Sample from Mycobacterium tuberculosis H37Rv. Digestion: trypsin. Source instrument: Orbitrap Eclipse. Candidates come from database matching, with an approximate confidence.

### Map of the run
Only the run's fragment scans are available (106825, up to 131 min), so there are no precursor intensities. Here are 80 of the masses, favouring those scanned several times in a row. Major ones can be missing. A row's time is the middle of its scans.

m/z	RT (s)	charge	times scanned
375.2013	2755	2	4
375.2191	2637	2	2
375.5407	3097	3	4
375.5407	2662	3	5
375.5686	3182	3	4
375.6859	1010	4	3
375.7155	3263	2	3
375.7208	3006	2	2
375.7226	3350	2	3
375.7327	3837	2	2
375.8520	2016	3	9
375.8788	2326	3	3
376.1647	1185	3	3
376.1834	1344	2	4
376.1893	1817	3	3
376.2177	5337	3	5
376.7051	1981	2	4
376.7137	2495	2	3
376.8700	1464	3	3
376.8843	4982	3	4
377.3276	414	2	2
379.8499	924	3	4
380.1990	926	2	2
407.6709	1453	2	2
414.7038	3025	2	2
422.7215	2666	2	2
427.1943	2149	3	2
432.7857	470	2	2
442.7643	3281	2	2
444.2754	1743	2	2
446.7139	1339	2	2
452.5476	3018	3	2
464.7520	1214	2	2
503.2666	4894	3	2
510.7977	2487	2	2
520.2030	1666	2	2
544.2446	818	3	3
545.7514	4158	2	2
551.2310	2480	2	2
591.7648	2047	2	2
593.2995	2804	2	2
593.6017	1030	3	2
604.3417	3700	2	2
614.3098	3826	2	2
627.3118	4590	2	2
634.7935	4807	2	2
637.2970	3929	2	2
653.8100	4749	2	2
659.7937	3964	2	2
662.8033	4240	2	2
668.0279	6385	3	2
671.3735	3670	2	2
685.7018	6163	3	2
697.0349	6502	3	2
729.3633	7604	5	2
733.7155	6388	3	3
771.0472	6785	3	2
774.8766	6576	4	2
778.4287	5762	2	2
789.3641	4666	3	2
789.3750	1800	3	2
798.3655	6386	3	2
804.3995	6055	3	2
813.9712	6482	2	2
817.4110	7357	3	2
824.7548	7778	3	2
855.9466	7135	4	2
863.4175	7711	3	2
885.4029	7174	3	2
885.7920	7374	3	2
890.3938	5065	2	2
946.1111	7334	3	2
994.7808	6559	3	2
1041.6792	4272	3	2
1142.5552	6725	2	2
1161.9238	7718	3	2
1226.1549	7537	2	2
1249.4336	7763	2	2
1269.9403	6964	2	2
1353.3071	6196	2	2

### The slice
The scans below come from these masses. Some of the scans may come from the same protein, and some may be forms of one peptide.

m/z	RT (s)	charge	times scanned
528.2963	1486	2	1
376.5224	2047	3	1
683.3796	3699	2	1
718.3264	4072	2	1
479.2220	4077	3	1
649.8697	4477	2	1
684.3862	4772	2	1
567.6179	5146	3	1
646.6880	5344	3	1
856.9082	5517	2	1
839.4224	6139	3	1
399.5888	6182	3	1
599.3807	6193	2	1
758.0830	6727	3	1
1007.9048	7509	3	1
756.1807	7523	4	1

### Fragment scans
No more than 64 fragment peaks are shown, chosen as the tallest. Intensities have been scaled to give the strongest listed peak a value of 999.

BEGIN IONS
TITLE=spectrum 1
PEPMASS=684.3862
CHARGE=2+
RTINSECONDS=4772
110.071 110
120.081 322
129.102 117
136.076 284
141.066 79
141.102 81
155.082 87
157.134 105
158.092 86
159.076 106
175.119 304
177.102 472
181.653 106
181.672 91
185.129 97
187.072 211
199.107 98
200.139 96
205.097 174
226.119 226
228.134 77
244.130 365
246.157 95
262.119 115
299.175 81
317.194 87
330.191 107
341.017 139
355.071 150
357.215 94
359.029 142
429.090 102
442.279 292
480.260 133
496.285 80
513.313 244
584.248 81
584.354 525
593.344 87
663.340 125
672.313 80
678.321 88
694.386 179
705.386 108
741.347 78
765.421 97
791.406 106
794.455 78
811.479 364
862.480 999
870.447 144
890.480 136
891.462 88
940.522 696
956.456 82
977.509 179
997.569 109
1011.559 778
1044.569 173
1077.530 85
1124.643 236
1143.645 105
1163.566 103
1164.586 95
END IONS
Identified fragments: 175.119 is y1+ +R; 442.279 is y4+ +GPL; 513.313 is y5+ +A; 584.354 is y6+ +A; 811.479 is y8+ +QV; 940.522 is y9+ +E; 1011.559 is y10+ +A; 1124.643 is y11+ +L; 244.130 is b3+ +SGV; 357.215 is b4+ +L; 158.092 is y1-NH3+; 496.285 is y5-NH3+; 794.455 is y8-NH3+; 226.119 is b3-H2O+
Best candidate: SGVLAEQVAAGPLR (0.99)

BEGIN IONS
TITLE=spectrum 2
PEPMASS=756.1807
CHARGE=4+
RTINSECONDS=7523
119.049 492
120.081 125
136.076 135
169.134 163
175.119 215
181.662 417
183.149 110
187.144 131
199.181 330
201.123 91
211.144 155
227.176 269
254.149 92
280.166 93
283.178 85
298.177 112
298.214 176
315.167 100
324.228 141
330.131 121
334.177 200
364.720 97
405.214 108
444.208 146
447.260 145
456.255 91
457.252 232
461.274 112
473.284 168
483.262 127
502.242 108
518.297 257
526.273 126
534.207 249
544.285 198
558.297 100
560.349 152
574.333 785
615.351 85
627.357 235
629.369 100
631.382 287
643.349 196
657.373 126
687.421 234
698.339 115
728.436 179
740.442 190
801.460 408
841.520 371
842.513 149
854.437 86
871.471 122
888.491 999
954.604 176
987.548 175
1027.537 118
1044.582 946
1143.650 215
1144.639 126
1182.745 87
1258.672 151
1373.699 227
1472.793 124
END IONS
Identified fragments: 175.119 is y1+ +R; 473.284 is y4+ +NAL; 574.333 is y5+ +T; 687.421 is y6+ +I; 801.460 is y7+ +N; 888.491 is y8+ +S; 1044.582 is y10+ +GV; 1143.650 is y11+ +V; 1258.672 is y12+ +D; 1373.699 is y13+ +D; 227.176 is b2+ +IL; 298.214 is b3+ +A; 461.274 is b4+ +Y; 560.349 is b5+ +V; 631.382 is b6+ +A; 728.436 is b7+ +P; 841.520 is b8+ +I; 954.604 is b9+ +L; 456.255 is y4-NH3+; 871.471 is y8-NH3+; 199.181 is a2+; 183.149 is internal-PI-CO; 201.123 is internal-VT; 211.144 is internal-PI; 254.149 is internal-GPV; 280.166 is internal-PVT-H2O; 298.177 is internal-PVT; 315.167 is internal-SNI; 324.228 is internal-PIL; 330.131 is internal-VDD; 334.177 is internal-AYV; 405.214 is internal-AYVA; 447.260 is internal-LAYV; 136.076 is immonium Y
Best candidate: ILAYVAPILLGGPVTAVDDVGVSNITNALR (0.99)

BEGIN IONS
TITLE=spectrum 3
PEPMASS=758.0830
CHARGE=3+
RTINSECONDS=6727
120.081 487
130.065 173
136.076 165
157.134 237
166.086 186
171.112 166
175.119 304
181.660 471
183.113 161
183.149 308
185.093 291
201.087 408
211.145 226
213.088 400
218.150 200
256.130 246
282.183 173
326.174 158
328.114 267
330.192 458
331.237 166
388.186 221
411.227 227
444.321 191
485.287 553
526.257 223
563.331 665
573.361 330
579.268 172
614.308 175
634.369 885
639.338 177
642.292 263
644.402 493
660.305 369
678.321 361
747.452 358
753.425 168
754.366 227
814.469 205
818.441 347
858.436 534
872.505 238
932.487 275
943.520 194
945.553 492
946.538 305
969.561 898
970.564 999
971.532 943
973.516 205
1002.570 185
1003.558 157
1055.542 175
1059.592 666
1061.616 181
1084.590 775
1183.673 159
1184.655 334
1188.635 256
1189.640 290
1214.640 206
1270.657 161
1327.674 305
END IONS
Identified fragments: 175.119 is y1+ +R; 563.331 is y5+; 634.369 is y6+ +A; 747.452 is y7+ +L; 945.553 is y9+ +PT; 1002.570 is y10+ +G; 1059.592 is y11+ +G; 1188.635 is y12+ +E; 943.520 is y18++; 858.436 is b8+; 971.532 is b9+ +L; 1084.590 is b10+ +L; 1270.657 is b12+ +EG; 1327.674 is b13+ +G; 526.257 is b5-NH3+; 157.134 is a2+; 256.130 is internal-GPT; 120.081 is immonium F; 1189.640 is y12+ isotope
Best candidate: ALSDRTDVLLEGGPTLAGAFLR (0.99)
Likely interfering peptide: TTAVM[+15.9949]SAPLAEVDPDIAELLAK [z=3] - 218.150 is y2+; 444.321 is y4+; 573.361 is y5+; 644.402 is y6+; 872.505 is y8+; 969.561 is y9+

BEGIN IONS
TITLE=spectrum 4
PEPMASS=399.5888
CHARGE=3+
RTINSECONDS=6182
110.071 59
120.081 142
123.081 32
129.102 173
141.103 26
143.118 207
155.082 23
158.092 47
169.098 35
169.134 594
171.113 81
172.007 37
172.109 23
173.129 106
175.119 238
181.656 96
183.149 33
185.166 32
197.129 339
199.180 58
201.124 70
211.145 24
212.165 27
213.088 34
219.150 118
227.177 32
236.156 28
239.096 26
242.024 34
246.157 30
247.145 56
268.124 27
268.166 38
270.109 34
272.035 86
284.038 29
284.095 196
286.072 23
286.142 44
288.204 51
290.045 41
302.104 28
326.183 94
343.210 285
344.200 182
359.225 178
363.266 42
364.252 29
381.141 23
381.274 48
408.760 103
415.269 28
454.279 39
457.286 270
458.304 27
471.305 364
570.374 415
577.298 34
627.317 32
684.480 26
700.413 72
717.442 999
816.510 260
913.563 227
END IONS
Identified fragments: 175.119 is y1+ +R; 246.157 is y2+ +A; 343.210 is y3+ +P; 172.109 is y3++; 471.305 is y4+ +K; 236.156 is y4++; 570.374 is y5+ +V; 717.442 is y6+ +F; 359.225 is y6++; 816.510 is y7+ +V; 408.760 is y7++; 913.563 is y8+ +P; 457.286 is y8++; 171.113 is b2+ +LG; 158.092 is y1-NH3+; 326.183 is y3-NH3+; 454.279 is y4-NH3+; 700.413 is y6-NH3+; 143.118 is a2+; 141.103 is internal-PA-CO; 169.098 is internal-PA; 169.134 is internal-PV-CO; 183.149 is internal-LP-CO; 197.129 is internal-PV; 211.145 is internal-LP; 219.150 is internal-VF-CO; 247.145 is internal-VF; 268.166 is internal-GLP; 344.200 is internal-PVF; 120.081 is immonium F
Best candidate: LGLPVFVKPAR (0.99)

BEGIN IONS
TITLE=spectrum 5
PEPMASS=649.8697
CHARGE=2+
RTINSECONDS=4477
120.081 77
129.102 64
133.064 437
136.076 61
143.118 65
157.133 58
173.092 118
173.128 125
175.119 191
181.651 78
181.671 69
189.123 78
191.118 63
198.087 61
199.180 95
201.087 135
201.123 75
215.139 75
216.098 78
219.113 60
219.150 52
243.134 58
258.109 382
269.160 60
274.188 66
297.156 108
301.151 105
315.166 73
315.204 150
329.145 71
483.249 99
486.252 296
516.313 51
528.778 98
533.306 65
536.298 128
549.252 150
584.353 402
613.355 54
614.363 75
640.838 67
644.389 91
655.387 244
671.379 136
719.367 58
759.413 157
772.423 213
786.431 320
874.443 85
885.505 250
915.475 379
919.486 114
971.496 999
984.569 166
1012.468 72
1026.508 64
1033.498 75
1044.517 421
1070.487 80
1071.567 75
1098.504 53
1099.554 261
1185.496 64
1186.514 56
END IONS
Identified fragments: 315.204 is y3+ +PAK; 671.379 is y7+; 772.423 is y8+ +T; 885.505 is y9+ +I; 984.569 is y10+ +V; 216.098 is b3+ +GGT; 315.166 is b4+ +V; 129.102 is y1-H2O+; 201.123 is y2-NH3+; 198.087 is b3-H2O+; 297.156 is b4-H2O+
Best candidate: GGTVVITGLADPAK (0.90)
Likely interfering peptide: AEGAPDDALWVR [z=2] - 175.119 is y1+; 201.087 is b2+; 258.109 is b3+; 274.188 is y2+; 329.145 is b4+; 644.389 is y5+; 759.413 is y6+; 874.443 is y7+; 971.496 is y8+; 1099.554 is y10+

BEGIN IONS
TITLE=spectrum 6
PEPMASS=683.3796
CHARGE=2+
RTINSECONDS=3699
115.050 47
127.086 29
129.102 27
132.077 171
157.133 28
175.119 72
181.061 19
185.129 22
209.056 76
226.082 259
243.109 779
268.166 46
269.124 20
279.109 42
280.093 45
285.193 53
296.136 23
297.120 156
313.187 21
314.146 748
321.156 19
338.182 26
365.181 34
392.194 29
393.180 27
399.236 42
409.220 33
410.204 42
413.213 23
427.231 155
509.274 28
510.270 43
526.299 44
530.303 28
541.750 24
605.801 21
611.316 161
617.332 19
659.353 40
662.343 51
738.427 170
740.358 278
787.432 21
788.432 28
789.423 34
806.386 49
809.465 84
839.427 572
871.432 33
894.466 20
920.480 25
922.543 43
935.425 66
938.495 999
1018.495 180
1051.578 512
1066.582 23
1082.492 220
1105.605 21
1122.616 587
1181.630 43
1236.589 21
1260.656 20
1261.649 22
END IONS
Identified fragments: 175.119 is y1+ +R; 738.427 is y6+; 809.465 is y7+ +A; 922.543 is y8+ +L; 1181.630 is y11+ +DGS; 185.129 is b2+ +LA; 157.133 is a2+
Best candidate: LADGSLAPQQPLR (0.90)
Likely interfering peptide: NQAIVVETTAYR [z=2] - 243.109 is b2+; 314.146 is b3+; 338.182 is y2+; 409.220 is y3+; 427.231 is b4+; 510.270 is y4+; 526.299 is b5+; 611.316 is y5+; 740.358 is y6+; 839.427 is y7+; 938.495 is y8+; 1051.578 is y9+; 1122.616 is y10+

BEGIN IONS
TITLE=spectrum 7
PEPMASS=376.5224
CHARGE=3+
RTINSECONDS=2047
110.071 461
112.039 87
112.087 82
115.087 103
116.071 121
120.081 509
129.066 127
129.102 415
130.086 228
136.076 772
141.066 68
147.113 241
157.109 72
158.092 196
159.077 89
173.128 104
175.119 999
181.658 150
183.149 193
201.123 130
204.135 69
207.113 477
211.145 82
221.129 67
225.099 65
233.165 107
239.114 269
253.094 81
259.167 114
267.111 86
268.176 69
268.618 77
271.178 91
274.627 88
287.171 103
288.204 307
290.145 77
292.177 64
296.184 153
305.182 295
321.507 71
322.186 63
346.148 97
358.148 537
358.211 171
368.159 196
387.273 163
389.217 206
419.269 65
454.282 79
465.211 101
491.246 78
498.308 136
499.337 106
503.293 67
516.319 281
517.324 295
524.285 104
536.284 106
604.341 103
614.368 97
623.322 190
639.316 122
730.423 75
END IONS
Identified fragments: 175.119 is y1+ +R; 288.204 is y2+ +L; 387.273 is y3+ +V; 516.319 is y4+ +E; 239.114 is b2+ +TH; 368.159 is b3+ +E; 465.211 is b4+ +P; 157.109 is y1-H2O+; 158.092 is y1-NH3+; 271.178 is y2-NH3+; 498.308 is y4-H2O+; 110.071 is immonium H; 112.087 is immonium R-NH3
Best candidate: THEPM[+15.9949]EVLR (0.99)

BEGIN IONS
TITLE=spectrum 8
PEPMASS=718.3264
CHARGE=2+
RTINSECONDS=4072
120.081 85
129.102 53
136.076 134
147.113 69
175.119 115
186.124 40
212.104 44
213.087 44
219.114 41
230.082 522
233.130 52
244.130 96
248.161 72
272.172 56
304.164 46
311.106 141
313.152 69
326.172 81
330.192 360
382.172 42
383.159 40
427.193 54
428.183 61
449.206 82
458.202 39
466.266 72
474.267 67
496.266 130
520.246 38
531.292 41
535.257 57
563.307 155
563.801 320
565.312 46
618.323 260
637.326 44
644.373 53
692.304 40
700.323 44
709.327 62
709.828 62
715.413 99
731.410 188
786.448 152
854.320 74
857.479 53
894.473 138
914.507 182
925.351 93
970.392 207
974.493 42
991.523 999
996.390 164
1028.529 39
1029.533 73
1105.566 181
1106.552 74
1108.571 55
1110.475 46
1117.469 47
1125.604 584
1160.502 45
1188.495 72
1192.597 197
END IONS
Identified fragments: 147.113 is y1+ +K; 248.161 is y2+ +T; 466.266 is y4+ +FA; 458.202 is b4+; 692.304 is b6+ +SF; 428.183 is b7++ +Y; 970.392 is b8+ +D; 1117.469 is b9+ +F; 1188.495 is b10+ +A; 129.102 is y1-H2O+; 1160.502 is a10+; 709.327 is prec-H2O++; 709.828 is prec-NH3++; 120.081 is immonium F; 136.076 is immonium Y
Best candidate: GREDSFYDFATK (0.90)
Likely interfering peptide: SGVSNPYLSQVER [z=2] - 175.119 is y1+; 244.130 is b3+; 304.164 is y2+; 531.292 is y4+; 618.323 is y5+; 731.410 is y6+; 894.473 is y7+; 991.523 is y8+; 1105.566 is y9+; 1192.597 is y10+

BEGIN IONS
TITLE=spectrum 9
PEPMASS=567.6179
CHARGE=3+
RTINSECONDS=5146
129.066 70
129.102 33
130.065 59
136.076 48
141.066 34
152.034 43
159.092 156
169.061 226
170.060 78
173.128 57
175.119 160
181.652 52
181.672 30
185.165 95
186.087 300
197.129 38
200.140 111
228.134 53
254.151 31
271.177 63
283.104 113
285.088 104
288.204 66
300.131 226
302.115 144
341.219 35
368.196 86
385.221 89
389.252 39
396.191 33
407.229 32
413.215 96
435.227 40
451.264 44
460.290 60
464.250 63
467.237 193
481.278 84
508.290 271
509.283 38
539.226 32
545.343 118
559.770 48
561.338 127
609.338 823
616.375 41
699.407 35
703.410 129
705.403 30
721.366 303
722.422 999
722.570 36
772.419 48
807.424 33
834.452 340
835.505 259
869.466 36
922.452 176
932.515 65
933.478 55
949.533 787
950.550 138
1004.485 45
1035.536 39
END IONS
Identified fragments: 175.119 is y1+ +R; 288.204 is y2+ +L; 545.343 is y5+ +GSI; 616.375 is y6+ +A; 703.410 is y7+ +S; 539.226 is b5+; 271.177 is y2-NH3+
Best candidate: SNEHAISC[+57.0215]VSAGSILR (0.90)
Likely interfering peptide: GQNLLTGYIR [z=2] - 186.087 is b2+; 300.131 is b3+; 413.215 is b4+; 451.264 is y3+; 508.290 is y4+; 609.338 is y5+; 722.422 is y6+; 835.505 is y7+

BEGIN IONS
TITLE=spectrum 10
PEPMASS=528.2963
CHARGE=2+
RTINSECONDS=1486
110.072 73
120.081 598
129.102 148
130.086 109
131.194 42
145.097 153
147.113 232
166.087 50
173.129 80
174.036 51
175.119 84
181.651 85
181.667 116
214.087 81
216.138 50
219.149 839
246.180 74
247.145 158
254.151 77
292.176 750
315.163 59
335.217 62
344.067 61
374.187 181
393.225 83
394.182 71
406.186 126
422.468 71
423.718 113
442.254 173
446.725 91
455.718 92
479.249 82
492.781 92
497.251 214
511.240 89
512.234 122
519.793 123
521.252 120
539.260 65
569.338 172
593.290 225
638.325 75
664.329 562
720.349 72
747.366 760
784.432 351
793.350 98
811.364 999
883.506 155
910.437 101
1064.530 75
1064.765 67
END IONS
Identified fragments: 147.113 is y1+ +K; 246.180 is y2+ +V; 569.338 is y5+ +HSV; 784.432 is y7+ +SQ; 883.506 is y8+ +V; 442.254 is y8++; 492.781 is y9++ +T; 129.102 is y1-H2O+; 130.086 is y1-NH3+; 254.151 is b3-H2O+; 446.725 is b9-NH3++; 145.097 is a2+; 110.072 is immonium H
Best candidate: ATVSQHSVVK (0.99)
Likely interfering peptide: FVM[+15.9949]ANSSASK [z=2] - 247.145 is b2+; 394.182 is b3+; 479.249 is y5+; 593.290 is y6+; 664.329 is y7+; 811.364 is y8+

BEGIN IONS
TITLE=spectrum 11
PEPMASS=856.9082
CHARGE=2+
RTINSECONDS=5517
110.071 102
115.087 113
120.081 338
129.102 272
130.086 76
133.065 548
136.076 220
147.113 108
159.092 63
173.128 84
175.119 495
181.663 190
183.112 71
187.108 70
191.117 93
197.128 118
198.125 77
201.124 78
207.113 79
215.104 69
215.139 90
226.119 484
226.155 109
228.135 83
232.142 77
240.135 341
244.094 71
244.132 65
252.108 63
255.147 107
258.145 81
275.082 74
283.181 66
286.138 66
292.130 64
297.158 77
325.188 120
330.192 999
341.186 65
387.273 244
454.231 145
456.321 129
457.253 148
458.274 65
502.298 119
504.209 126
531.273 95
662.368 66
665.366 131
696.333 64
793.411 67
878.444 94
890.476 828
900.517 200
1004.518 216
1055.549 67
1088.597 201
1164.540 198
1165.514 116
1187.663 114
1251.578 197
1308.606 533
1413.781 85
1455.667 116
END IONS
Identified fragments: 175.119 is y1+ +R; 387.273 is y3+ +IV; 502.298 is y4+ +D; 665.366 is y5+ +Y; 793.411 is y6+ +Q; 890.476 is y7+ +P; 1004.518 is y8+ +N; 1164.540 is y9+ +C[+57.0215]; 1251.578 is y10+ +S; 1308.606 is y11+ +G; 1455.667 is y12+ +F; 258.145 is b3+ +GSL; 240.135 is b3-H2O+; 292.130 is internal-FGS; 504.209 is internal-PQYD; 120.081 is immonium F; 136.076 is immonium Y
Best candidate: GSLFGSC[+57.0215]NPQYDIVR (0.99)

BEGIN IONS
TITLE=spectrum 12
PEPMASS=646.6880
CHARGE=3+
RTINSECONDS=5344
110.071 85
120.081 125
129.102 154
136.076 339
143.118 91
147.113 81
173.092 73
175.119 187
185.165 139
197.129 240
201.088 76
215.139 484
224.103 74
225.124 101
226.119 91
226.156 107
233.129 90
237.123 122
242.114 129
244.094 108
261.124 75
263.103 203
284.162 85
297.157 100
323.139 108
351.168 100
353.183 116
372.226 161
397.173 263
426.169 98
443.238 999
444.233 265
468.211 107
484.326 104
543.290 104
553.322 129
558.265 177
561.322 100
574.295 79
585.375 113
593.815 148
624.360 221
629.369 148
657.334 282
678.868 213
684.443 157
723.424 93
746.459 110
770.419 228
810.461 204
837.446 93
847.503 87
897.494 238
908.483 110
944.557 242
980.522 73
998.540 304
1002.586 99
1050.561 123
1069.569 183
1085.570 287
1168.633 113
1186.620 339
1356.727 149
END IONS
Identified fragments: 175.119 is y1+ +R; 443.238 is y4+ +PNG; 558.265 is y5+ +D; 657.334 is y6+ +V; 770.419 is y7+ +I; 998.540 is b10+; 1069.569 is b11+ +A; 1168.633 is b12+ +V; 242.114 is b3-H2O+; 980.522 is b10-H2O+; 136.076 is immonium Y
Best candidate: GTTYPKPPVGAVIVDPNGR (0.90)
Likely interfering peptide: EIGDAVGLTSTSSVAHQLR [z=3] - 553.322 is y4+; 624.360 is y5+; 723.424 is y6+; 810.461 is y7+; 897.494 is y8+; 1085.570 is y10+; 1186.620 is y11+; 1356.727 is y13+

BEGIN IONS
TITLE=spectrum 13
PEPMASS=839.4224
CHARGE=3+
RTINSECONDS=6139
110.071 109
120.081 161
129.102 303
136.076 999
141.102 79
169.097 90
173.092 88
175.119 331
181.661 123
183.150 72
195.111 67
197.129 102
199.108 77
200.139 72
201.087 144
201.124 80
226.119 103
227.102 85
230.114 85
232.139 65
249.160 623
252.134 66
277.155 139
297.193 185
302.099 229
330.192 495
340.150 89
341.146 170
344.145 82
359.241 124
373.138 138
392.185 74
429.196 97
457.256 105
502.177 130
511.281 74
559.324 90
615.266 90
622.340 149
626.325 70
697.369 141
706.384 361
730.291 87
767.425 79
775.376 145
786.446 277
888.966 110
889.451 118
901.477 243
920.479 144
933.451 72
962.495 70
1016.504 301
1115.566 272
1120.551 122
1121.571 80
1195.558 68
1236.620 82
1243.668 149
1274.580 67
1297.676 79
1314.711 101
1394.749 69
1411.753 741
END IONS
Identified fragments: 175.119 is y1+ +R; 359.241 is y3+ +AI; 559.324 is y5+ +AE; 786.446 is y7+ +QV; 901.477 is y8+ +D; 1016.504 is y9+ +D; 1115.566 is y10+ +V; 1243.668 is y11+ +K; 622.340 is y11++; 1314.711 is y12+ +A; 1411.753 is y13+ +P; 706.384 is y13++; 1120.551 is y21++; 277.155 is b2+ +YL; 392.185 is b3+ +D; 1297.676 is y12-NH3+; 1394.749 is y13-NH3+; 697.369 is y13-H2O++; 249.160 is a2+; 141.102 is internal-PA-CO; 169.097 is internal-PA; 173.092 is internal-AE-CO; 197.129 is internal-VP; 200.139 is internal-AK; 201.087 is internal-AE; 297.193 is internal-PAK; 302.099 is internal-DDA; 344.145 is internal-LDD; 373.138 is internal-DDAA; 429.196 is internal-AELD; 136.076 is immonium Y
Best candidate: YLDDAAELDVPAKVDDQVAEAIR (0.99)

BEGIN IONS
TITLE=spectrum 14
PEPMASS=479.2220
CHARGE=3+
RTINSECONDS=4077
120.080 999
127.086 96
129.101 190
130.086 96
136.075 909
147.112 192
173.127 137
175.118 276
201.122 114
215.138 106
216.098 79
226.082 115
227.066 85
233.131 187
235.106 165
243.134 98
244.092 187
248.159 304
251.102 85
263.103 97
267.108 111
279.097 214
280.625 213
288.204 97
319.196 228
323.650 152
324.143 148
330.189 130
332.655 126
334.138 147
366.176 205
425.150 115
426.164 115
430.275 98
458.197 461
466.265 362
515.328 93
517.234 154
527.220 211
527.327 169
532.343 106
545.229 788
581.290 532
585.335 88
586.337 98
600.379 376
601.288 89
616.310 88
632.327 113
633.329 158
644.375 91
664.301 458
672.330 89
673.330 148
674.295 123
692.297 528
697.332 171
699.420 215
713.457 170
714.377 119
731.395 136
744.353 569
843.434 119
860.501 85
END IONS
Same neutral mass as scan 8, at another charge and at about the same time. Recurring here: that scan's b4+, b6+, y1+, y2+ and y4+.
Identified fragments: 147.112 is y1+ +K; 248.159 is y2+ +T; 319.196 is y3+ +A; 466.265 is y4+ +F; 581.290 is y5+ +D; 744.353 is y6+ +Y; 458.197 is b4+; 545.229 is b5+ +S; 692.297 is b6+ +F; 129.101 is y1-H2O+; 130.086 is y1-NH3+; 527.220 is b5-H2O+; 517.234 is a5+; 664.301 is a6+; 235.106 is internal-SF; 251.102 is internal-YD-CO; 263.103 is internal-DF; 279.097 is internal-YD; 334.138 is internal-DFA; 426.164 is internal-FYD; 120.080 is immonium F; 136.075 is immonium Y
Best candidate: GREDSFYDFATK (0.99)

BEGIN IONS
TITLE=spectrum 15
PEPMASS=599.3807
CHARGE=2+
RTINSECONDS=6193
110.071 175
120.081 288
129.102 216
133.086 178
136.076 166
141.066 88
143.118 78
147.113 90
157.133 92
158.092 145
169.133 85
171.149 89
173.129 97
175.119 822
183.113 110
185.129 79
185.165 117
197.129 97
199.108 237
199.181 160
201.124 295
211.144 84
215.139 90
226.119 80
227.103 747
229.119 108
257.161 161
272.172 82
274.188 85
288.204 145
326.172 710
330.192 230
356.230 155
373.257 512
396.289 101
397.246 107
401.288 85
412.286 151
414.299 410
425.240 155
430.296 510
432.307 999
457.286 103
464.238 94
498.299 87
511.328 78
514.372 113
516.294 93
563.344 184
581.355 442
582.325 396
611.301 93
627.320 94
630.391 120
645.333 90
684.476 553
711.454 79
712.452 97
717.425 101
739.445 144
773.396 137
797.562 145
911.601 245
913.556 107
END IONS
Identified fragments: none
Best candidate: not identified

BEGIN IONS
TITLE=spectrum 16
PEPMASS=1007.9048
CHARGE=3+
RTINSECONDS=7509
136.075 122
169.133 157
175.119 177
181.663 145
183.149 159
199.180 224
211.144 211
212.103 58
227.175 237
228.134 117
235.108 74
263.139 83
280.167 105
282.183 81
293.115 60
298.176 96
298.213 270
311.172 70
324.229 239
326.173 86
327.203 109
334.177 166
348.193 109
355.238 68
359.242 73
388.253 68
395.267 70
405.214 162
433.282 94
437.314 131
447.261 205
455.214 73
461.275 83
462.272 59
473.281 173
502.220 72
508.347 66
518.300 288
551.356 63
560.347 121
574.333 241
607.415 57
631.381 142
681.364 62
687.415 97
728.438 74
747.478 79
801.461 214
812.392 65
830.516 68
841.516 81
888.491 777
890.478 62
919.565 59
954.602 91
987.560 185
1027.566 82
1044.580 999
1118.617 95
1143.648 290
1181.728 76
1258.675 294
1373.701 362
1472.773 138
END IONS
The same neutral mass as scan 2, at another charge and at about the same time. Shared peaks include scan 2's y5+, y6+, y7+, y8+, y10+, y11+, y12+ and y13+.
Identified fragments: 175.119 is y1+ +R; 359.242 is y3+ +AL; 473.281 is y4+ +N; 574.333 is y5+ +T; 687.415 is y6+ +I; 801.461 is y7+ +N; 888.491 is y8+ +S; 987.560 is y9+ +V; 1044.580 is y10+ +G; 1143.648 is y11+ +V; 1258.675 is y12+ +D; 1373.701 is y13+ +D; 1472.773 is y14+ +V; 227.175 is b2+ +IL; 298.213 is b3+ +A; 461.275 is b4+ +Y; 560.347 is b5+ +V; 631.381 is b6+ +A; 728.438 is b7+ +P; 841.516 is b8+ +I; 954.602 is b9+ +L; 1181.728 is b12+ +LGG; 199.180 is a2+; 433.282 is a4+; 183.149 is internal-PI-CO; 211.144 is internal-PI; 212.103 is internal-GGP; 228.134 is internal-NI; 235.108 is internal-AY; 263.139 is internal-YV; 280.167 is internal-PVT-H2O; 282.183 is internal-API; 298.176 is internal-PVT; 311.172 is internal-GGPV; 324.229 is internal-PIL; 334.177 is internal-AYV; 348.193 is internal-LAY; 395.267 is internal-APIL; 405.214 is internal-AYVA; 437.314 is internal-PILL; 447.261 is internal-LAYV; 551.356 is internal-PILLGG; 136.075 is immonium Y
Best candidate: ILAYVAPILLGGPVTAVDDVGVSNITNALR (0.99)

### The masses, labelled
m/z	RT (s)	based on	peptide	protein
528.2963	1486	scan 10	ATVSQHSVVK	adhD
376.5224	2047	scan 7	THEPM[+15.9949]EVLR	ribD
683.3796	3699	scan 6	LADGSLAPQQPLR	ribD
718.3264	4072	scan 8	GREDSFYDFATK	ddl
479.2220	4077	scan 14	GREDSFYDFATK	ddl
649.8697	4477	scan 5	GGTVVITGLADPAK	adhD
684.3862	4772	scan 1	SGVLAEQVAAGPLR	ribD
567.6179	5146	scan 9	SNEHAISC[+57.0215]VSAGSILR	ddl
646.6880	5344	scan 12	GTTYPKPPVGAVIVDPNGR	ribD
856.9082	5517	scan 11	GSLFGSC[+57.0215]NPQYDIVR	adhD
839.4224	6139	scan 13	YLDDAAELDVPAKVDDQVAEAIR	ddl
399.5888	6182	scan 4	LGLPVFVKPAR	ddl
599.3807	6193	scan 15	unknown	-
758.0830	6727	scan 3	ALSDRTDVLLEGGPTLAGAFLR	ribD
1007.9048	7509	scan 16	ILAYVAPILLGGPVTAVDDVGVSNITNALR	ribD
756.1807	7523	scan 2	ILAYVAPILLGGPVTAVDDVGVSNITNALR	ribD

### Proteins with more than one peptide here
- Scans 1, 2, 3, 6, 7, 12 and 16: 6 peptides of Riboflavin biosynthesis protein RibD (ribD, P9WPH1). These scans cover residues 25-43, 130-143, 215-227, 253-283 and 290-319 of its 339 residues.
- Scans 4, 8, 9, 13 and 14: 4 peptides of D-alanine--D-alanine ligase (ddl, P9WP31). These scans cover residues 21-36, 187-197 and 265-299 of its 373 residues.
- Scans 5, 10 and 11: 3 peptides of Putative alcohol dehydrogenase D (adhD, P9WQB9). These scans cover residues 143-152, 278-291 and 310-324 of its 368 residues.